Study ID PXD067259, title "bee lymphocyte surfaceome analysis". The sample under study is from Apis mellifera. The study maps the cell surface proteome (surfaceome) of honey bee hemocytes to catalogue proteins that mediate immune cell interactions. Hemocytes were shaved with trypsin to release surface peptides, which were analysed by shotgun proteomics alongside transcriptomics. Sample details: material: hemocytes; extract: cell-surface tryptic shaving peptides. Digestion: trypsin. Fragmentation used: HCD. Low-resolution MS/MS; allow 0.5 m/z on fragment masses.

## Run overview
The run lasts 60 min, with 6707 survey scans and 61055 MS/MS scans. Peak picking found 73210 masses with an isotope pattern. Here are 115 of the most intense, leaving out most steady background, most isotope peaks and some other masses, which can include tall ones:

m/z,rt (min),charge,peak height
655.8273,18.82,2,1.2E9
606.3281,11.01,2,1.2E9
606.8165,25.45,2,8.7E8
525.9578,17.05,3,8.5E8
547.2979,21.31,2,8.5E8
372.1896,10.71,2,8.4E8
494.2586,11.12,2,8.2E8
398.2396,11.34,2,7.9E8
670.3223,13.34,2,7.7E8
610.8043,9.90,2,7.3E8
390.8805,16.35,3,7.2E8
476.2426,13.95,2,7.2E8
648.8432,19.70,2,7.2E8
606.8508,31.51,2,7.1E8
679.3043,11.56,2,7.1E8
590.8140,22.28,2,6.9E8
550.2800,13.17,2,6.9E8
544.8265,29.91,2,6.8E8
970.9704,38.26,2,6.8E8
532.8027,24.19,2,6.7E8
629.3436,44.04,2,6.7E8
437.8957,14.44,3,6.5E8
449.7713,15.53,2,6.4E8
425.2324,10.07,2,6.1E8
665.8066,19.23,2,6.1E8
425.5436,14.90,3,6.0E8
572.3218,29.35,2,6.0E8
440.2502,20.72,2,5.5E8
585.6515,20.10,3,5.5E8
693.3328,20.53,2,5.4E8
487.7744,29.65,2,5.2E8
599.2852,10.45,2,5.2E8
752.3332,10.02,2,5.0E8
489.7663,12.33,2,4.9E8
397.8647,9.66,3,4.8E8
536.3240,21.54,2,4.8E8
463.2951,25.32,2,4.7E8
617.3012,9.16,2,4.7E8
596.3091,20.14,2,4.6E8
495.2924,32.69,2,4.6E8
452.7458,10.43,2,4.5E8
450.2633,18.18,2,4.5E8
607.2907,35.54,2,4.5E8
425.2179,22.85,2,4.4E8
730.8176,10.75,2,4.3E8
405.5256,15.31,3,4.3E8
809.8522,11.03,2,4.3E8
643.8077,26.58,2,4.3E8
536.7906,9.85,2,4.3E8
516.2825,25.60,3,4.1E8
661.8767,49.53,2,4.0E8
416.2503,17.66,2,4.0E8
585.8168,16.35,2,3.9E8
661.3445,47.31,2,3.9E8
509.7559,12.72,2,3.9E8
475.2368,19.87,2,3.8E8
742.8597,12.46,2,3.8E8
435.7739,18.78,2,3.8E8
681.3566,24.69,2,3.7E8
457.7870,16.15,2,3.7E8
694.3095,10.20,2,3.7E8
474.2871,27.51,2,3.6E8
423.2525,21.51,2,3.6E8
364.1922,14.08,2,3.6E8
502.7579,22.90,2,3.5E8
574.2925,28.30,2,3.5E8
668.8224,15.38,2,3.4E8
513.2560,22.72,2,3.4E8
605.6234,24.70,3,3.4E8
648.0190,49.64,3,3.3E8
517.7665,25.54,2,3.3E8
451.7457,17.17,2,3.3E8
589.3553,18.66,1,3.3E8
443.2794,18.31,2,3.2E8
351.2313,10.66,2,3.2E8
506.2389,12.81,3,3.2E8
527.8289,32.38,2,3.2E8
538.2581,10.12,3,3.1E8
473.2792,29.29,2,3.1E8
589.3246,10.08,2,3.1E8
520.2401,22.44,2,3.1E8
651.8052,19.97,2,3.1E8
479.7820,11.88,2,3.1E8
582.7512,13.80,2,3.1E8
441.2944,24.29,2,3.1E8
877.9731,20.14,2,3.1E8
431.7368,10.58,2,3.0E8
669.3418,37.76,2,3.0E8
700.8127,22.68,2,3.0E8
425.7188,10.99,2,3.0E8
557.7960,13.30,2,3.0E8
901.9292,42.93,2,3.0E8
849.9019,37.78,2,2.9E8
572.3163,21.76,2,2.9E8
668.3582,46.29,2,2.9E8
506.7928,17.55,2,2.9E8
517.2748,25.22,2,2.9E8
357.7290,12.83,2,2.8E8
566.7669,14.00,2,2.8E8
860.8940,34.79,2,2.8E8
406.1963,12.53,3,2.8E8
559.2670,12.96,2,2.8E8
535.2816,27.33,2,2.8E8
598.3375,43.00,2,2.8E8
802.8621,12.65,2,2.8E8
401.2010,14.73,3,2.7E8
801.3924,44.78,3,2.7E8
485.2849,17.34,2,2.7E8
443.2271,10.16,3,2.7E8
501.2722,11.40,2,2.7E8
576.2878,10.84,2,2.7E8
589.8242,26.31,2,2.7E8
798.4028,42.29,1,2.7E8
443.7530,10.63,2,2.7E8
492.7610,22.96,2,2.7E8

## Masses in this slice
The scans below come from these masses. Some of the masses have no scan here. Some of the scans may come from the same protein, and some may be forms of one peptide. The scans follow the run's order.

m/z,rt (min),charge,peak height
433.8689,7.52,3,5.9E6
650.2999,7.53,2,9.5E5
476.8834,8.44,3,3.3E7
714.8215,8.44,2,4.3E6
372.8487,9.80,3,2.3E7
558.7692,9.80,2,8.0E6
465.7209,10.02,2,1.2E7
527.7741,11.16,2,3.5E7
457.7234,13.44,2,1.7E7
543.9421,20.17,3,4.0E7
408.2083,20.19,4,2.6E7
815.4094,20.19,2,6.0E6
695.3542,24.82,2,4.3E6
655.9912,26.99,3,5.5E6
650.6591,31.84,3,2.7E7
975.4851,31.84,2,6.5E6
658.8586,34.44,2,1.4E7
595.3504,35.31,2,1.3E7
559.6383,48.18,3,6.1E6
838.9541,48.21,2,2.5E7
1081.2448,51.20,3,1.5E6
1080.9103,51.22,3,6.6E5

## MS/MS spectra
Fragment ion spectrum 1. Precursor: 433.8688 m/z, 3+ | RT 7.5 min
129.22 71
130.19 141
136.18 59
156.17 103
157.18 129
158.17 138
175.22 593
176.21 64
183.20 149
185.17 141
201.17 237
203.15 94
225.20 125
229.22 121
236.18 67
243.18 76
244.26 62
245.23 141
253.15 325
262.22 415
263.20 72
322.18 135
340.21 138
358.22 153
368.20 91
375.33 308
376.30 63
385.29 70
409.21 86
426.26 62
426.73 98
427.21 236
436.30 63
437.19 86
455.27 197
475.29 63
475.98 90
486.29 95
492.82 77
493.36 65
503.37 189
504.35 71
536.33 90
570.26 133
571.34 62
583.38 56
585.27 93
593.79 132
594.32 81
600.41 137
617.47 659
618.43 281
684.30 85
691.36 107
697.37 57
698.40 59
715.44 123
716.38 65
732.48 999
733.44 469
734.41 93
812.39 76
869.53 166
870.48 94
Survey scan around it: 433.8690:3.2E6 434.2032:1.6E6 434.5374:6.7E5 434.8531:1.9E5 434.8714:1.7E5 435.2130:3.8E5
Marked peaks: 157.18 (y1-H2O), 158.17 (y1-NH3), 175.22 (y1), 201.17 (a2), 229.22 (b2), 245.23 (y2-NH3), 262.22 (y2), 375.33 (y3), 376.30 (y3 isotope), 426.26 (y7-H2O(2+)), 492.82 (y8(2+)), 503.37 (y4), 504.35 (y4 isotope), 536.33 (y9(2+)), 593.79 (y10(2+)), 600.41 (y5-NH3), 617.47 (y5), 618.43 (y5 isotope), 715.44 (y6-NH3), 716.38 (y6-NH3 isotope), 732.48 (y6), 733.44 (y6 isotope), 869.53 (y7), 870.48 (y7 isotope)
What it could be: {"IDSDHDNQLSR": 0.99}

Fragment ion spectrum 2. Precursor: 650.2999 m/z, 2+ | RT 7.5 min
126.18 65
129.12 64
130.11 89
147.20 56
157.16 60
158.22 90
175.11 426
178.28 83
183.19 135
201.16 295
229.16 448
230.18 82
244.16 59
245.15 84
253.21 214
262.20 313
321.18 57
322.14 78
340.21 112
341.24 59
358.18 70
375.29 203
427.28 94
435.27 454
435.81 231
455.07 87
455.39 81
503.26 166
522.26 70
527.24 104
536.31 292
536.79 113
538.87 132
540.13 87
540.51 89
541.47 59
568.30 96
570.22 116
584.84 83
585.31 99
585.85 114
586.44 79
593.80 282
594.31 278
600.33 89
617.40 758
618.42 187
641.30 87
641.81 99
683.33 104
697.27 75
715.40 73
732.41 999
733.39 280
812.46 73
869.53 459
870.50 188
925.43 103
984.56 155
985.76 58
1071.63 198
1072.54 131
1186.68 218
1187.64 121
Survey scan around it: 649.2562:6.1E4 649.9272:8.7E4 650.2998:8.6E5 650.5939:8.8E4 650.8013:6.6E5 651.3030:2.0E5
Same neutral mass as scan 1, in a different charge state and at about the same time. The peaks in common include that scan's y2, y3, y4, y5, y6, y7, y9(2+) and y10(2+).
Marked peaks: 157.16 (y1-H2O), 158.22 (y1-NH3), 175.11 (y1), 201.16 (a2), 229.16 (b2), 244.16 (y2-H2O), 245.15 (y2-NH3), 262.20 (y2), 375.29 (y3), 435.27 (y7(2+)), 503.26 (y4), 536.31 (y9(2+)), 568.30 (b5), 593.80 (y10(2+)), 600.33 (y5-NH3), 617.40 (y5), 618.42 (y5 isotope), 641.30 (parent-H2O(2+)), 683.33 (b6), 715.40 (y6-NH3), 732.41 (y6), 733.39 (y6 isotope), 869.53 (y7), 870.50 (y7 isotope), 925.43 (b8), 984.56 (y8), 1071.63 (y9), 1072.54 (y9 isotope), 1186.68 (y10), 1187.64 (y10 isotope)
What it could be: {"IDSDHDNQLSR": 0.99}

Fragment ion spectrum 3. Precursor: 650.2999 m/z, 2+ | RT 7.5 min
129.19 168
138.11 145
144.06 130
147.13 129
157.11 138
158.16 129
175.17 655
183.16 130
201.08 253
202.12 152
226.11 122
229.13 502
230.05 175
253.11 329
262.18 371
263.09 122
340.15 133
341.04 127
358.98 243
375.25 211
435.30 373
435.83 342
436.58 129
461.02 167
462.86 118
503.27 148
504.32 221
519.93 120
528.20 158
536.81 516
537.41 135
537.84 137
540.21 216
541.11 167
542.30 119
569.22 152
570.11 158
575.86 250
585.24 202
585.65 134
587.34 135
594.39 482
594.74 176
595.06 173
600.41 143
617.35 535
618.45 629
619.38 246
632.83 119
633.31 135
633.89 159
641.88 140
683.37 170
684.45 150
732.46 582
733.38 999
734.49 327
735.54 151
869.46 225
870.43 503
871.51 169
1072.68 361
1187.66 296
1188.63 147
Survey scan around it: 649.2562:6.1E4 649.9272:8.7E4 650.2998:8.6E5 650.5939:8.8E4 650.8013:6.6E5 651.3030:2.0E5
Same precursor as scan 2 and at about the same time. The peaks in common include that scan's y1, y2, y3, y4, y5, y6, y7 and y7(2+).
Marked peaks: 157.11 (y1-H2O), 175.17 (y1), 201.08 (a2), 229.13 (b2), 262.18 (y2), 375.25 (y3), 435.30 (y7(2+)), 503.27 (y4), 519.93 (b9(2+)), 617.35 (y5), 683.37 (b6), 732.46 (y6), 869.46 (y7)
What it could be: {"IDSDHDNQLSR": 0.99}

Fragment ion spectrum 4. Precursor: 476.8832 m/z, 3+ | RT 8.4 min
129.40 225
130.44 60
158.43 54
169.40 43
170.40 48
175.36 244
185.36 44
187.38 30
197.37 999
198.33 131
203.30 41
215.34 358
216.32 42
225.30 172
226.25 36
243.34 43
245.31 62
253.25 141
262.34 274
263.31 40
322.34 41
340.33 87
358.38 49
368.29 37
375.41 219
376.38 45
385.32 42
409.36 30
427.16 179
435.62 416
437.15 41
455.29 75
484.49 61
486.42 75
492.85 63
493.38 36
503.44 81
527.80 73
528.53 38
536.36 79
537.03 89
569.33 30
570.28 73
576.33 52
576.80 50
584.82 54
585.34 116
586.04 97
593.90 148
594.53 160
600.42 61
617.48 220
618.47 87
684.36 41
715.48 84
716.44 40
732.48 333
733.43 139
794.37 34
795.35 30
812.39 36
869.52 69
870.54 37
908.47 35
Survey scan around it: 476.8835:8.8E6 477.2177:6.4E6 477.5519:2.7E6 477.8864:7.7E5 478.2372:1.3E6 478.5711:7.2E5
Compared with scan 2, this peptide measures about 129.04 Da heavier. Recurring here: that scan's y3, y4, y5, y6, y7, y7(2+), y9(2+) and y10(2+). Moved by the same mass: scan 2's b6 to 812.39 (b7 here).
Marked peaks: 175.36 (y1), 215.34 (a2), 225.30 (b2-H2O), 243.34 (b2), 262.34 (y2), 340.33 (b3-H2O or b6-H2O(2+)), 375.41 (y3), 376.38 (y3 isotope), 435.62 (y7(2+)), 486.42 (y4-NH3), 492.85 (y8(2+)), 503.44 (y4), 536.36 (y9(2+)), 593.90 (y10(2+)), 600.42 (y5-NH3), 617.48 (y5), 618.47 (y5 isotope), 715.48 (y6-NH3), 716.44 (y6-NH3 isotope), 732.48 (y6), 733.43 (y6 isotope), 812.39 (b7), 869.52 (y7), 870.54 (y7 isotope), 908.47 (b8-H2O)
What it could be: {"EIDSDHDNQLSR": 0.99}

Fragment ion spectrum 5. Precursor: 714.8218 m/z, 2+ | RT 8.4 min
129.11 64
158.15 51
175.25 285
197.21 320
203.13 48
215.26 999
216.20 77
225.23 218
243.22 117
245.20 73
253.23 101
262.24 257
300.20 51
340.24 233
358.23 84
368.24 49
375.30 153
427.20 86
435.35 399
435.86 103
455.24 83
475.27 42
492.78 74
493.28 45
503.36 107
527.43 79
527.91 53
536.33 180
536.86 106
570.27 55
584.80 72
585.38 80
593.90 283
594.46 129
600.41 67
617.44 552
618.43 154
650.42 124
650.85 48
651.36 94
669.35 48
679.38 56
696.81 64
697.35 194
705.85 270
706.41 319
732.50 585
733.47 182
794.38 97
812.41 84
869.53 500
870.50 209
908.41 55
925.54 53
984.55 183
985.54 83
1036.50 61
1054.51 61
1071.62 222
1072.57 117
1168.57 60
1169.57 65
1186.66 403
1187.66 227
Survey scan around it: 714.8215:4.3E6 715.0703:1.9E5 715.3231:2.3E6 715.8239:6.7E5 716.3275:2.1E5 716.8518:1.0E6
Same neutral mass as scan 4, in a different charge state and at about the same time. The peaks in common include scan 4's y4, y5, y6, y7, y7(2+), y8(2+), y9(2+) and y10(2+).
Marked peaks: 158.15 (y1-NH3), 175.25 (y1), 215.26 (a2), 225.23 (b2-H2O), 243.22 (b2), 245.20 (y2-NH3), 262.24 (y2), 340.24 (b3-H2O), 358.23 (b3), 375.30 (y3), 427.20 (b4-H2O), 435.35 (y7(2+)), 492.78 (y8(2+)), 503.36 (y4), 527.43 (y9-H2O(2+)), 536.33 (y9(2+)), 593.90 (y10(2+)), 600.41 (y5-NH3), 617.44 (y5), 618.43 (y5 isotope), 650.42 (y11(2+)), 669.35 (a6), 679.38 (b6-H2O), 697.35 (b6), 705.85 (parent-H2O(2+)), 732.50 (y6), 733.47 (y6 isotope), 794.38 (b7-H2O), 812.41 (b7), 869.53 (y7), 870.50 (y7 isotope), 908.41 (b8-H2O), 984.55 (y8), 985.54 (y8 isotope), 1036.50 (b9-H2O), 1071.62 (y9), 1072.57 (y9 isotope), 1168.57 (y10-H2O), 1169.57 (y10-NH3), 1186.66 (y10), 1187.66 (y10 isotope)
What it could be: {"EIDSDHDNQLSR": 0.99}

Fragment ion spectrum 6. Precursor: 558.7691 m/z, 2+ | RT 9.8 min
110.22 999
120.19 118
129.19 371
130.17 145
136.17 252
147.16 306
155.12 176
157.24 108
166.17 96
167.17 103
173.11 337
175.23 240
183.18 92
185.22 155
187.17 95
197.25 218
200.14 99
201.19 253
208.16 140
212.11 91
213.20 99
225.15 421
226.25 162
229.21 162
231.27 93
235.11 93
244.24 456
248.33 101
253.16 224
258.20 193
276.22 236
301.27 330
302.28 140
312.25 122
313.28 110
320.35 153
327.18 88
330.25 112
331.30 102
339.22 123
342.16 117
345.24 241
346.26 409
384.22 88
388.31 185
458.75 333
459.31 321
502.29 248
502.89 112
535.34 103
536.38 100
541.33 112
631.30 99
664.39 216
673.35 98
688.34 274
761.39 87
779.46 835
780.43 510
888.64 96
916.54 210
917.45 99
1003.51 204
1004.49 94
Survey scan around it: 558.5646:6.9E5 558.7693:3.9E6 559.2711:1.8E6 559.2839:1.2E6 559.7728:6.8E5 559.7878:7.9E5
Marked peaks: 110.22 (imm(H)), 120.19 (imm(F)), 129.19 (y1-H2O), 147.16 (y1), 173.11 (a2), 183.18 (b2-H2O), 201.19 (b2), 244.24 (y2), 301.27 (y3), 388.31 (y4), 458.75 (y8(2+)), 502.29 (y9(2+)), 535.34 (y5), 664.39 (y6), 761.39 (y7-H2O), 779.46 (y7), 780.43 (y7 isotope), 916.54 (y8), 917.45 (y8 isotope), 1003.51 (y9), 1004.49 (y9 isotope)
What it could be: {"ISHDEFSGPK": 0.99}

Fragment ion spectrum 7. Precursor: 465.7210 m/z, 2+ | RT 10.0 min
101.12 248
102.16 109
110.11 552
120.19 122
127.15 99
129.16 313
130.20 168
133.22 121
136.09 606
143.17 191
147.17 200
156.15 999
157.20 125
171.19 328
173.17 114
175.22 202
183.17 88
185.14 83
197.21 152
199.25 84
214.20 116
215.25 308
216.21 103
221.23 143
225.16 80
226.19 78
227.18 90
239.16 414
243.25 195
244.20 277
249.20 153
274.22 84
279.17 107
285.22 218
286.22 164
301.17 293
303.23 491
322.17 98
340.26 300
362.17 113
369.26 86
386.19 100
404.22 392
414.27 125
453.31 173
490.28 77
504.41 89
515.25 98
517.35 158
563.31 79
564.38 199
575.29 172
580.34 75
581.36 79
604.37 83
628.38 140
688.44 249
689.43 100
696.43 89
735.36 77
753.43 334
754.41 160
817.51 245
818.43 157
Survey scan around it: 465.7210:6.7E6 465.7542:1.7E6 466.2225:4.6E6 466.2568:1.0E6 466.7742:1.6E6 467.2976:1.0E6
Marked peaks: 110.11 (imm(H)), 143.17 (a2), 156.15 (y1), 171.19 (b2), 286.22 (b3), 303.23 (y2), 386.19 (y3-H2O), 404.22 (y3), 414.27 (b4), 517.35 (y4), 628.38 (b6), 817.51 (y7), 818.43 (y7 isotope)
What it could be: {"IGDQLTM[Oxidation]H": 0.99}

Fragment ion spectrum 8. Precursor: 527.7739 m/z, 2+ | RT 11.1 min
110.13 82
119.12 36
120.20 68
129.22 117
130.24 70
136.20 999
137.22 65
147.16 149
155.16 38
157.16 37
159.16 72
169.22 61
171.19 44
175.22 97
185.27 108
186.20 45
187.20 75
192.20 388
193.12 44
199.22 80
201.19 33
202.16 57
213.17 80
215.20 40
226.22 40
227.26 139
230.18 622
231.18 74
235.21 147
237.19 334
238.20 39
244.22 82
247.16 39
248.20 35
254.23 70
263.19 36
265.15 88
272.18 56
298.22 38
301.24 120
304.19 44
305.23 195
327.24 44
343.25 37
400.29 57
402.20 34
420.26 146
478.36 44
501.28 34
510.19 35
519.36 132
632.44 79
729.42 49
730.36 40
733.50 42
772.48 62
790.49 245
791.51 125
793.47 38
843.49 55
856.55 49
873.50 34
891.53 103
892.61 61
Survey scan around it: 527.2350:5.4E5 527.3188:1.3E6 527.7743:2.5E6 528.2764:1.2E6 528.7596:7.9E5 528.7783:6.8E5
Marked peaks: 129.22 (y1-H2O), 147.16 (y1), 230.18 (y2-H2O), 237.19 (a2), 247.16 (b2-H2O), 265.15 (b2), 304.19 (b3-H2O), 305.23 (y3), 402.20 (y4-H2O), 420.26 (y4), 501.28 (y5-H2O), 519.36 (y5), 632.44 (y6), 733.50 (y7), 772.48 (y8-H2O), 790.49 (y8), 791.51 (y8 isotope), 873.50 (y9-H2O), 891.53 (y9), 892.61 (y9 isotope)
What it could be: {"YTGTLVDGTK": 0.99}

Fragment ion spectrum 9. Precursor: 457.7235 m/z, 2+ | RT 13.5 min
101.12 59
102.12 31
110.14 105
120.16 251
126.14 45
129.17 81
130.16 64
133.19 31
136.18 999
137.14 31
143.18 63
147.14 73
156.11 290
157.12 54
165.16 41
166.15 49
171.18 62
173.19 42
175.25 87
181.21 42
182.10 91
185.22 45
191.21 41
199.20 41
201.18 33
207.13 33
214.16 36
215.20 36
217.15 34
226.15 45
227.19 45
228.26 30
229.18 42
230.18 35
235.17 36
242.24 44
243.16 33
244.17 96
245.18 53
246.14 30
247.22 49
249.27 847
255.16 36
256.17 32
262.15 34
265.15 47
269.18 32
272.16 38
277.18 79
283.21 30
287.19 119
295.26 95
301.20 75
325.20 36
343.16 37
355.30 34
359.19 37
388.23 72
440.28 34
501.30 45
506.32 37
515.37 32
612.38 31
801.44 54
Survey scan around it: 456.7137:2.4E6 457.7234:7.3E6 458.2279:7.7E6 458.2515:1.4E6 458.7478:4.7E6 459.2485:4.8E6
Relative to scan 7, this peptide measures about 16.00 Da lighter. Recurring here: that scan's b2 and y1. Moved by the same mass: scan 7's y2 to 287.19, y3 to 388.23, y4 to 501.30, y7 to 801.44.
Marked peaks: 110.14 (imm(H)), 143.18 (a2), 156.11 (y1), 171.18 (b2), 287.19 (y2), 388.23 (y3), 501.30 (y4), 612.38 (y5-NH3), 801.44 (y7)
What it could be: {"IGDQLTMH": 0.90}

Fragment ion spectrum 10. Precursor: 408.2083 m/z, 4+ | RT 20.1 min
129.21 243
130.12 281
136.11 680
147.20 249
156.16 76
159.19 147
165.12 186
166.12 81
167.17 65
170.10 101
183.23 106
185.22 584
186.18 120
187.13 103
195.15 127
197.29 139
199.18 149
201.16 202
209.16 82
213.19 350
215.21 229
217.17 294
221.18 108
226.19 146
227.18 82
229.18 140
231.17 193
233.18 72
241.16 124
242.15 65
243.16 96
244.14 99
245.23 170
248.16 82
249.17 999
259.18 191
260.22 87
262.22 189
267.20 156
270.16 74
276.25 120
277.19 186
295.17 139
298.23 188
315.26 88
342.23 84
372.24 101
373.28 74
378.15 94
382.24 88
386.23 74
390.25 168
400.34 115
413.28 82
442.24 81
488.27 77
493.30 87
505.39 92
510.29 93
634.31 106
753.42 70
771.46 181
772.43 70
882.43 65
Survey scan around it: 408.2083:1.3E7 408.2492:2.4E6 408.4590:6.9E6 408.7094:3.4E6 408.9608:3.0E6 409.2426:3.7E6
Marked peaks: 129.21 (y1-H2O), 130.12 (y1-NH3), 147.20 (y1), 185.22 (a2), 213.19 (b2), 262.22 (y2), 342.23 (b3), 386.23 (y6(2+)), 390.25 (y3), 488.27 (y4-NH3), 505.39 (y4), 634.31 (y5), 753.42 (y6-H2O), 771.46 (y6), 772.43 (y6 isotope), 882.43 (y7-NH3)
What it could be: {"LVEEIFQHEDKDK": 0.99}

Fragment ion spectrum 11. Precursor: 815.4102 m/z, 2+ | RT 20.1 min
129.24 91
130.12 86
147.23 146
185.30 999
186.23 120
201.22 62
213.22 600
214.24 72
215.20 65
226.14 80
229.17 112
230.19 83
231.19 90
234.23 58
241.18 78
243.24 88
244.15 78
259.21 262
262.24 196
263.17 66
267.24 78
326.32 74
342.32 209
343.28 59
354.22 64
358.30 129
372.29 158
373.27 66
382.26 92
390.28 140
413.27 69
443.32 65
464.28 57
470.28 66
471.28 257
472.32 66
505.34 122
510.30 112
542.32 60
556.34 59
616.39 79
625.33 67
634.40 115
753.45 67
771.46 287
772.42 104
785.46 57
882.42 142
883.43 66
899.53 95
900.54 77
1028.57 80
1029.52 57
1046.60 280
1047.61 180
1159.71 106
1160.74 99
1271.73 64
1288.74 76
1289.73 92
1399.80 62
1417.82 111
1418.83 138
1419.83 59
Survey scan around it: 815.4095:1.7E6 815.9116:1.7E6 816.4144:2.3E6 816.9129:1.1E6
The same neutral mass as scan 10, in a different charge state and at about the same time. Recurring here: scan 10's b2, b3, y1, y2, y3, y4, y5 and y6.
Marked peaks: 129.24 (y1-H2O), 147.23 (y1), 185.30 (a2), 213.22 (b2), 262.24 (y2), 342.32 (b3), 372.29 (y3-H2O), 390.28 (y3), 443.32 (a4), 471.28 (b4), 472.32 (b4 isotope), 505.34 (y4), 556.34 (a5), 616.39 (y5-H2O), 634.40 (y5), 753.45 (y6-H2O), 771.46 (y6), 772.42 (y6 isotope), 882.42 (y7-NH3), 883.43 (y7-NH3 isotope), 899.53 (y7), 1028.57 (y8-H2O), 1046.60 (y8), 1047.61 (y8 isotope), 1159.71 (y9), 1271.73 (y10-NH3), 1288.74 (y10), 1399.80 (y11-H2O), 1417.82 (y11)
What it could be: {"LVEEIFQHEDKDK": 0.99}

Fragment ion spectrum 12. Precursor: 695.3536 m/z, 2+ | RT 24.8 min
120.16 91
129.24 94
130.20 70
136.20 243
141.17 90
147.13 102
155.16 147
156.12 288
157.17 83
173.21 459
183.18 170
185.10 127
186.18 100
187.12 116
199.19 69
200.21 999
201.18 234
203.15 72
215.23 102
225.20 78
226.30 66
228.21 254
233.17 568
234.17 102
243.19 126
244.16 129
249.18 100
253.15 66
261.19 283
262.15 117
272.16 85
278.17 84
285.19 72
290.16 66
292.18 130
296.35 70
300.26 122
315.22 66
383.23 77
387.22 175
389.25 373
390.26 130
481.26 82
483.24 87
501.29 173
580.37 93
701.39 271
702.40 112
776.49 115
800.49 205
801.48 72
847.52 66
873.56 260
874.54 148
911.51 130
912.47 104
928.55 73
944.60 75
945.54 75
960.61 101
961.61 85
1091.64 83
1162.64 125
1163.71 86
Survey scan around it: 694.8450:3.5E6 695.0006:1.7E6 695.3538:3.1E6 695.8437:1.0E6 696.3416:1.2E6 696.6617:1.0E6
Marked peaks: 120.16 (imm(F)), 129.24 (y1-H2O), 147.13 (y1), 200.21 (a2), 228.21 (b2), 315.22 (b3), 776.49 (y7), 873.56 (y8), 874.54 (y8 isotope), 960.61 (y9), 1162.64 (y11), 1163.71 (y11 isotope)
What it could be: {"NISDSPPTANVFK": 0.99}

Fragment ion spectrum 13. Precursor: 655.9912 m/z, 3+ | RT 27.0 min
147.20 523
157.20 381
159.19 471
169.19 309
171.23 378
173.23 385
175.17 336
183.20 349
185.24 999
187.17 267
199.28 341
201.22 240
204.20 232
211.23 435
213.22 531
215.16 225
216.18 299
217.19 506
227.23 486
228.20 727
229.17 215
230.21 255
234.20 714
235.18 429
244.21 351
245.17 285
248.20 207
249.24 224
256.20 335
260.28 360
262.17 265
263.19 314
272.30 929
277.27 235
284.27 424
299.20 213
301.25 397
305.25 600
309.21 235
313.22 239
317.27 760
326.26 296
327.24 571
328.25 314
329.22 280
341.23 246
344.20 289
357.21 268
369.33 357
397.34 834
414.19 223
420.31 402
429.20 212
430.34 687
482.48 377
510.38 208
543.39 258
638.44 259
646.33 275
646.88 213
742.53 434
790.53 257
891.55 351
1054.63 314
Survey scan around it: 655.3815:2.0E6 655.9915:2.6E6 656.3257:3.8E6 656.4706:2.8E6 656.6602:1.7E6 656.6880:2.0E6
Relative to scan 8, the neutral mass is about 911.42 Da heavier. The peaks in common include scan 8's y1, y3, y4, y8 and y9.
Marked peaks: 147.20 (y1), 171.23 (b2), 230.21 (y2-H2O), 248.20 (y2), 305.25 (y3), 414.19 (b4), 420.31 (y4), 510.38 (b5-NH3), 790.53 (y8), 891.55 (y9), 1054.63 (y10)
What it could be: {"IGDQLTM[Oxidation]HYTGTLVDGTK": 0.98}

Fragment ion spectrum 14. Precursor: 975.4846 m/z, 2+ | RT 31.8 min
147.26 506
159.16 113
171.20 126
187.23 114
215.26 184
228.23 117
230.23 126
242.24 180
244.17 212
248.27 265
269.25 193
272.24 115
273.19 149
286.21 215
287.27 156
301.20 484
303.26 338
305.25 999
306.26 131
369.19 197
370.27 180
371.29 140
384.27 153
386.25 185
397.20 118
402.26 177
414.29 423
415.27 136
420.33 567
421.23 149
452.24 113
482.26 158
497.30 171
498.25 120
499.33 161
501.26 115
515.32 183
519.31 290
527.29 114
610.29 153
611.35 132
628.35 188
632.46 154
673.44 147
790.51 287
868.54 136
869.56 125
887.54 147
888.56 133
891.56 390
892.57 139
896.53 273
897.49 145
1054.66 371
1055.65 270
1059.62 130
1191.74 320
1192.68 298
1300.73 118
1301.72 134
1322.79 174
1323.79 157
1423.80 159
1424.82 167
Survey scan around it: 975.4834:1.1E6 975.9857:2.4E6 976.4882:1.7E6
Compared with scan 13, the neutral mass is about 16.00 Da lighter. Recurring here: that scan's b4, y1, y2, y3, y4, y8, y9 and y10.
Marked peaks: 147.26 (y1), 171.20 (b2), 230.23 (y2-H2O), 248.27 (y2), 286.21 (b3), 305.25 (y3), 386.25 (a4), 397.20 (b4-NH3), 402.26 (y4-H2O), 414.29 (b4), 415.27 (b4 isotope), 420.33 (y4), 421.23 (y4 isotope), 499.33 (a5), 519.31 (y5), 527.29 (b5), 628.35 (b6), 632.46 (y6), 790.51 (y8), 868.54 (a8), 891.56 (y9), 892.57 (y9 isotope), 896.53 (b8), 897.49 (b8 isotope), 1054.66 (y10), 1055.65 (y10 isotope), 1059.62 (b9), 1191.74 (y11), 1192.68 (y11 isotope), 1300.73 (b12-H2O), 1301.72 (b12-NH3), 1322.79 (y12), 1323.79 (y12 isotope), 1423.80 (y13), 1424.82 (y13 isotope)
What it could be: {"IGDQLTMHYTGTLVDGTK": 0.99}

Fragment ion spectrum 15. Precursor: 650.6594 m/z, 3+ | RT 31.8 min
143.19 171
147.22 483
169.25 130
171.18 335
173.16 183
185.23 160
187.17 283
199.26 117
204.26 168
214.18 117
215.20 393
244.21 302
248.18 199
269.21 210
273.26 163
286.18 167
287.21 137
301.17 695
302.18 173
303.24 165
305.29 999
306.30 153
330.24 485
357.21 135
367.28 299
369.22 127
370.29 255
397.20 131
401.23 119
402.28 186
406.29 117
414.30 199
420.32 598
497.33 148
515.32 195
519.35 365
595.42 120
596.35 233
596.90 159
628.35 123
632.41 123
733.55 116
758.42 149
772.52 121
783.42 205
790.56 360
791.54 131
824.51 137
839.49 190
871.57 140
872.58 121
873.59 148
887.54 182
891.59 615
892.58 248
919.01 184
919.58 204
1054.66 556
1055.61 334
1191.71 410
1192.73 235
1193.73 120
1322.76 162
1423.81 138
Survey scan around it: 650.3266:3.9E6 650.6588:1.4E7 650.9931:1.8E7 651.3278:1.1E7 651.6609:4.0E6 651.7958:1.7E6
The same neutral mass as scan 14, at another charge and at about the same time. The peaks in common include scan 14's y5, y6, y8, y9, y10, y11, y12 and y13.
Marked peaks: 143.19 (a2), 147.22 (y1), 171.18 (b2), 248.18 (y2), 286.18 (b3), 305.29 (y3), 367.28 (y7(2+)), 397.20 (b4-NH3), 402.28 (y4-H2O), 414.30 (b4), 420.32 (y4), 519.35 (y5), 596.35 (y11(2+)), 628.35 (b6), 632.41 (y6), 733.55 (y7), 772.52 (y8-H2O), 790.56 (y8), 791.54 (y8 isotope), 873.59 (y9-H2O), 891.59 (y9), 892.58 (y9 isotope), 919.01 (y17(2+)), 1054.66 (y10), 1055.61 (y10 isotope), 1191.71 (y11), 1192.73 (y11 isotope), 1322.76 (y12), 1423.81 (y13)
What it could be: {"IGDQLTMHYTGTLVDGTK": 0.99}

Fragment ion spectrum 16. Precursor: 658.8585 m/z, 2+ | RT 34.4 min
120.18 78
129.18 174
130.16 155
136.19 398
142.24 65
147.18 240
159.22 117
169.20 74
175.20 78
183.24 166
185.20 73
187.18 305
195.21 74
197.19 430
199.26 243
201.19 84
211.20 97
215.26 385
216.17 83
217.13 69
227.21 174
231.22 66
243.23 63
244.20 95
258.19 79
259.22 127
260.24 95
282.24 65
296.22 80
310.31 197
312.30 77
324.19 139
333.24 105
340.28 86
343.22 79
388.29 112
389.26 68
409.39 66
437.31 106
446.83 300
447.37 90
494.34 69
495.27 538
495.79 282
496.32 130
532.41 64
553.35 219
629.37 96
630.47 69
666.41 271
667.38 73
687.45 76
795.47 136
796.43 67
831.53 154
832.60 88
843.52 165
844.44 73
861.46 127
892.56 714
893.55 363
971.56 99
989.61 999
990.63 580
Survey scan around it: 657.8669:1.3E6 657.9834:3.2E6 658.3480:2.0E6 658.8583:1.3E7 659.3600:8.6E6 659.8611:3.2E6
Marked peaks: 129.18 (y1-H2O), 136.19 (imm(Y)), 147.18 (y1), 187.18 (a2), 197.19 (b2-H2O), 215.26 (b2), 258.19 (y2-H2O), 259.22 (y2-NH3), 310.31 (b3-H2O), 333.24 (y3), 446.83 (y8(2+)), 494.34 (a5), 495.27 (y9(2+)), 496.32 (y4), 553.35 (y5), 666.41 (y6), 667.38 (y6 isotope), 795.47 (y7), 796.43 (y7 isotope), 892.56 (y8), 893.55 (y8 isotope), 971.56 (y9-H2O), 989.61 (y9), 990.63 (y9 isotope)
What it could be: {"LTIPPELGYGEK": 0.99}

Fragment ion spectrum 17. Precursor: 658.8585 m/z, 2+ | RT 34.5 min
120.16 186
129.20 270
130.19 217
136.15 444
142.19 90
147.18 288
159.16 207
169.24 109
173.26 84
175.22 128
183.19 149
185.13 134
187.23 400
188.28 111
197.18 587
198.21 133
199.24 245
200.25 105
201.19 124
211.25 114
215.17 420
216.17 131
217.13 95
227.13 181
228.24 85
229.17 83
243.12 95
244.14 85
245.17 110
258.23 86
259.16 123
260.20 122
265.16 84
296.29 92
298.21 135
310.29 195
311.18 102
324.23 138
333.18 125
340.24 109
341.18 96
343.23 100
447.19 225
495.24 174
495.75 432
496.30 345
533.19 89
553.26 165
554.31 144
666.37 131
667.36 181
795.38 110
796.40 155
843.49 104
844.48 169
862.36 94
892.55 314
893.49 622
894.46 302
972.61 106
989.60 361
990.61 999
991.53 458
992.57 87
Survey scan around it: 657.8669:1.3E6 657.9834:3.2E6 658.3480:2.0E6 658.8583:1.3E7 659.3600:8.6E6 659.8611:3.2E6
The same precursor as scan 16 and at about the same time. The peaks in common include scan 16's y3, y4, y5, y6, y7, y8, y9 and y9(2+).
Marked peaks: 129.20 (y1-H2O), 136.15 (imm(Y)), 147.18 (y1), 187.23 (a2), 197.18 (b2-H2O), 215.17 (b2), 258.23 (y2-H2O), 259.16 (y2-NH3), 310.29 (b3-H2O), 333.18 (y3), 495.75 (y9(2+)), 496.30 (y4), 553.26 (y5), 666.37 (y6), 795.38 (y7), 892.55 (y8), 989.60 (y9)
What it could be: {"LTIPPELGYGEK": 0.99}

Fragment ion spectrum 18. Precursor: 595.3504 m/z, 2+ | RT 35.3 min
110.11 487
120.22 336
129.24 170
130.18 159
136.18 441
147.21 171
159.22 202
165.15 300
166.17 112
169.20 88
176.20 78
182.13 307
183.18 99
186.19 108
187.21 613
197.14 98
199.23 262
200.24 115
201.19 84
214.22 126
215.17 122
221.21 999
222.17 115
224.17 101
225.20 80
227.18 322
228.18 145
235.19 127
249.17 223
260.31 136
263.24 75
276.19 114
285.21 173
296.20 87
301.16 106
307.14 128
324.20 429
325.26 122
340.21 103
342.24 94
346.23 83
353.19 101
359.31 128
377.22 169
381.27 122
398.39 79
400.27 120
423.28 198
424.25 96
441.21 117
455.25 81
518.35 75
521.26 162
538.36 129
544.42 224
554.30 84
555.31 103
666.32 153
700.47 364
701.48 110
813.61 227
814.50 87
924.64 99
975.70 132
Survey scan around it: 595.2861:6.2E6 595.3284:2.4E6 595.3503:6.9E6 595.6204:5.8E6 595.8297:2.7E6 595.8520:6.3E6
Marked peaks: 120.22 (imm(F)), 129.24 (y1-H2O), 147.21 (y1), 221.21 (a2), 249.17 (b2), 260.31 (y2), 359.31 (y3), 377.22 (b3), 544.42 (y5), 700.47 (y7), 701.48 (y7 isotope), 813.61 (y8), 924.64 (y9-NH3)
What it could be: {"TFQLGVGQVIK": 0.99}

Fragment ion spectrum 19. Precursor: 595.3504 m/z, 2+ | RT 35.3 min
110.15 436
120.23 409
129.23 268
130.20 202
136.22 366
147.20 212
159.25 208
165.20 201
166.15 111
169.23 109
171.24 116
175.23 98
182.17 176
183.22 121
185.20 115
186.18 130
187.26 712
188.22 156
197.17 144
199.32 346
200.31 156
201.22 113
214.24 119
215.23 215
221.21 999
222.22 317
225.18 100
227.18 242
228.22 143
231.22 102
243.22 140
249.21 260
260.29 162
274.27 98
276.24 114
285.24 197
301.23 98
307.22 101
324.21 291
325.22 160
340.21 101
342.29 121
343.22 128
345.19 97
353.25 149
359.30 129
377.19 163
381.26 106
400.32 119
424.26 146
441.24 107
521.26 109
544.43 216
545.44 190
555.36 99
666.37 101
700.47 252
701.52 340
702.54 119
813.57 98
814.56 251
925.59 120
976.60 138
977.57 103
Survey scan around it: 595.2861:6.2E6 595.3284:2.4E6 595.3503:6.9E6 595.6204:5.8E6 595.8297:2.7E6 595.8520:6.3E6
The same precursor as scan 18 and at about the same time. The peaks in common include scan 18's b2, b3, y1, y2, y3, y5, y7 and y8.
Marked peaks: 120.23 (imm(F)), 147.20 (y1), 221.21 (a2), 231.22 (b2-H2O), 243.22 (y2-NH3), 249.21 (b2), 260.29 (y2), 342.29 (y3-NH3), 359.30 (y3), 377.19 (b3), 544.43 (y5), 700.47 (y7), 813.57 (y8)
What it could be: {"TFQLGVGQVIK": 0.99}

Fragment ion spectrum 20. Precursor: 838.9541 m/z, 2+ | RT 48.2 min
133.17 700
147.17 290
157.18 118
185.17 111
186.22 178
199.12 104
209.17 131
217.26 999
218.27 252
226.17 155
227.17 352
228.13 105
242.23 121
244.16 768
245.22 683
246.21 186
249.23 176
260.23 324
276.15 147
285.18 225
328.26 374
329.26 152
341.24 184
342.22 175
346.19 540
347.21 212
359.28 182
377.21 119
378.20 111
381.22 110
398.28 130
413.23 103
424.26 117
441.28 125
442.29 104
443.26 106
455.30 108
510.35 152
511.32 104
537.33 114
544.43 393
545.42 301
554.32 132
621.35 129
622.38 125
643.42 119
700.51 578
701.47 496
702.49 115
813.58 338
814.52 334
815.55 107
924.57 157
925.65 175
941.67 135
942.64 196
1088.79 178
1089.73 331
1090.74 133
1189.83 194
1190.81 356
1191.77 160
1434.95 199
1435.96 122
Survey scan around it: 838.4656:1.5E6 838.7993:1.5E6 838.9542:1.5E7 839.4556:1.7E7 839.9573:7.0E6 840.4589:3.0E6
Relative to scan 18, this peptide measures about 487.21 Da heavier. Recurring here: that scan's y1, y2, y3, y5, y7 and y8.
Marked peaks: 147.17 (y1), 226.17 (b2-H2O), 227.17 (b2-NH3), 242.23 (y2-H2O), 244.16 (b2), 260.23 (y2), 341.24 (b3), 359.28 (y3), 544.43 (y5), 643.42 (y6), 700.51 (y7), 813.58 (y8), 941.67 (y9), 1088.79 (y10), 1189.83 (y11), 1190.81 (b11), 1191.77 (b11 isotope)
What it could be: {"DQPFTFQLGVGQVIK": 0.99}

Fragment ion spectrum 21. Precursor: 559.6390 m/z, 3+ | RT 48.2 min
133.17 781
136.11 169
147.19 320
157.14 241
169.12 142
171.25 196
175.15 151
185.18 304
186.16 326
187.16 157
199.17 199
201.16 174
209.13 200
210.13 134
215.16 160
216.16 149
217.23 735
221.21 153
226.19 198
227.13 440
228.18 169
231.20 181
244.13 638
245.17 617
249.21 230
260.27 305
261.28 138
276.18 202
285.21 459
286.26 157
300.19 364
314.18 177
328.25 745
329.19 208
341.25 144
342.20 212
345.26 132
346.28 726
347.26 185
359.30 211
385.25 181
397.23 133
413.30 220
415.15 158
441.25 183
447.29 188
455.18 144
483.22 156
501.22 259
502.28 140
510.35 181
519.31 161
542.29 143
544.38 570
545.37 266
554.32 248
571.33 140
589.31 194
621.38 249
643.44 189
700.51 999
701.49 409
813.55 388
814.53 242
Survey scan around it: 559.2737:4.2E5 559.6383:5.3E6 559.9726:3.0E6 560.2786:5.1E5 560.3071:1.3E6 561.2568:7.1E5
The same neutral mass as scan 20, at another charge and at about the same time. Shared peaks include scan 20's b2, y1, y2, y3, y5, y6, y7 and y8.
Marked peaks: 147.19 (y1), 227.13 (b2-NH3), 244.13 (b2), 260.27 (y2), 341.25 (b3 or y3-H2O), 359.30 (y3), 544.38 (y5), 545.37 (y5 isotope), 571.33 (b5-H2O), 589.31 (b5), 643.44 (y6), 700.51 (y7), 701.49 (y7 isotope), 813.55 (y8), 814.53 (y8 isotope)
What it could be: {"DQPFTFQLGVGQVIK": 0.99}

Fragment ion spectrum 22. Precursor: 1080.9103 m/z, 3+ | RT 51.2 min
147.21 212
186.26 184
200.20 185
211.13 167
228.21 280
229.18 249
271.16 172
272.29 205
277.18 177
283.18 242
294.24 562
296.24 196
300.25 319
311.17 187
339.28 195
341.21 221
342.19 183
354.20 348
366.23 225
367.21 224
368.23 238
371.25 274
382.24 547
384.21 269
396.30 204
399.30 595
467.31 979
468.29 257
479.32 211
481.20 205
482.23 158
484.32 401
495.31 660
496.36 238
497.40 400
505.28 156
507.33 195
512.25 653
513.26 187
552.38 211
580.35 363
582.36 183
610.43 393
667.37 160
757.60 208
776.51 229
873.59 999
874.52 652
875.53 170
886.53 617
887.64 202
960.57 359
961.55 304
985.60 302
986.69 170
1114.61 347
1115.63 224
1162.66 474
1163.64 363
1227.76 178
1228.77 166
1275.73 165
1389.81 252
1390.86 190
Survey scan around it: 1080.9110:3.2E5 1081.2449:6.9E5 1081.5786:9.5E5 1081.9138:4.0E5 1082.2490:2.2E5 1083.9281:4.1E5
Relative to scan 12, the neutral mass is about 1851.02 Da heavier. Recurring here: scan 12's y1, y7, y8, y9 and y11.
Marked peaks: 147.21 (y1), 186.26 (b3), 200.20 (b5(2+)), 277.18 (y2-NH3), 283.18 (b4-NH3), 294.24 (y2), 300.25 (b4), 371.25 (a5), 382.24 (b5-NH3), 399.30 (b5), 484.32 (a6), 495.31 (b6-NH3), 496.36 (b6-NH3 isotope), 507.33 (y4), 512.25 (b6), 513.26 (b6 isotope), 776.51 (y7), 873.59 (y8), 874.52 (y8 isotope), 960.57 (y9), 1162.66 (y11), 1163.64 (y11 isotope), 1275.73 (y12), 1389.81 (y13), 1390.86 (y13 isotope)
What it could be: {"GAGNVIPGGATLLFEVELINISDSPPTANVFK": 0.90}

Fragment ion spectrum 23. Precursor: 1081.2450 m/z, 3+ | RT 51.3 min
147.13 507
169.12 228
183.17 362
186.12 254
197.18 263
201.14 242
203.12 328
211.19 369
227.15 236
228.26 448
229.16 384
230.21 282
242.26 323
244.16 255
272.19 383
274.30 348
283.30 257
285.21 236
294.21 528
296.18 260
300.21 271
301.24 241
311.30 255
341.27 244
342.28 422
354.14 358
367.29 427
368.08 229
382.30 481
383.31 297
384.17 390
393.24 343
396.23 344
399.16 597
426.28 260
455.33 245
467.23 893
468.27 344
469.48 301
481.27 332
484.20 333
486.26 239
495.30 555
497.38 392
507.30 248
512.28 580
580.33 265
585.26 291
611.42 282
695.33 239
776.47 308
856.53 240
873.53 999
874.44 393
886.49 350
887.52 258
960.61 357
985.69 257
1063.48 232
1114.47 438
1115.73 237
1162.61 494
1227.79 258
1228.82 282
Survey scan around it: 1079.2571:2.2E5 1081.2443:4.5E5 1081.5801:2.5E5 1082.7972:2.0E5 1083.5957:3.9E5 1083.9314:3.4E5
Marked peaks: 147.13 (y1), 186.12 (b3), 197.18 (y3(2+)), 294.21 (y2), 300.21 (b4), 393.24 (y3), 399.16 (b5), 495.30 (b6-NH3), 507.30 (y4), 512.28 (b6), 695.33 (y13(2+) or a9), 776.47 (y7), 856.53 (y8-NH3), 873.53 (y8), 874.44 (y8 isotope), 960.61 (y9), 1162.61 (y11)
What it could be: {"GAGNVIPGGATLLFEVELINISDSPPTANVFK at M+1": 0.90}

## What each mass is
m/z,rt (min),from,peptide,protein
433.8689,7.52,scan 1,IDSDHDNQLSR,peptidylprolyl isomerase (A0A7M7L3J3)
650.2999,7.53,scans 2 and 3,IDSDHDNQLSR,peptidylprolyl isomerase (A0A7M7L3J3)
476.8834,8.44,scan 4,EIDSDHDNQLSR,peptidylprolyl isomerase (A0A7M7L3J3)
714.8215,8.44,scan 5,EIDSDHDNQLSR,peptidylprolyl isomerase (A0A7M7L3J3)
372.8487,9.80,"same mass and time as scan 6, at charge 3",ISHDEFSGPK,peptidylprolyl isomerase (A0A7M7L3J3)
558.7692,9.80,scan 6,ISHDEFSGPK,peptidylprolyl isomerase (A0A7M7L3J3)
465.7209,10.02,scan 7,IGDQLTM[Oxidation]H,peptidylprolyl isomerase (A0A7M7L3J3)
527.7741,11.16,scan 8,YTGTLVDGTK,peptidylprolyl isomerase (A0A7M7L3J3)
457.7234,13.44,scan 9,IGDQLTMH,peptidylprolyl isomerase (A0A7M7L3J3)
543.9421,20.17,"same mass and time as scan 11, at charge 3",LVEEIFQHEDKDK,peptidylprolyl isomerase (A0A7M7L3J3)
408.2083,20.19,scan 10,LVEEIFQHEDKDK,peptidylprolyl isomerase (A0A7M7L3J3)
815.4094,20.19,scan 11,LVEEIFQHEDKDK,peptidylprolyl isomerase (A0A7M7L3J3)
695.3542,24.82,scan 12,NISDSPPTANVFK,peptidylprolyl isomerase (A0A7M7L3J3)
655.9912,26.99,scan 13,IGDQLTM[Oxidation]HYTGTLVDGTK,peptidylprolyl isomerase (A0A7M7L3J3)
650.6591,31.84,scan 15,IGDQLTMHYTGTLVDGTK,peptidylprolyl isomerase (A0A7M7L3J3)
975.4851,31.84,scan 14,IGDQLTMHYTGTLVDGTK,peptidylprolyl isomerase (A0A7M7L3J3)
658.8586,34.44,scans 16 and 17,LTIPPELGYGEK,peptidylprolyl isomerase (A0A7M7L3J3)
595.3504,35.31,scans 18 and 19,TFQLGVGQVIK,peptidylprolyl isomerase (A0A7M7L3J3)
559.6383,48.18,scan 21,DQPFTFQLGVGQVIK,peptidylprolyl isomerase (A0A7M7L3J3)
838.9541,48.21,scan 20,DQPFTFQLGVGQVIK,peptidylprolyl isomerase (A0A7M7L3J3)
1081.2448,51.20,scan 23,GAGNVIPGGATLLFEVELINISDSPPTANVFK at M+1,peptidylprolyl isomerase (A0A7M7L3J3)
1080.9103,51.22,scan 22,GAGNVIPGGATLLFEVELINISDSPPTANVFK,peptidylprolyl isomerase (A0A7M7L3J3)

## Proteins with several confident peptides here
- Scans 1, 2, 3, 4, 5, 6, 7, 8, 9, 10, 11, 12, 13, 14, 15, 16, 17, 18, 19, 20, 21, 22 and 23: 12 peptides of peptidylprolyl isomerase (LOC413785, A0A7M7L3J3). These scans cover residues 57-74, 82-96, 113-168, 203-215 and 219-228 of its 232 residues.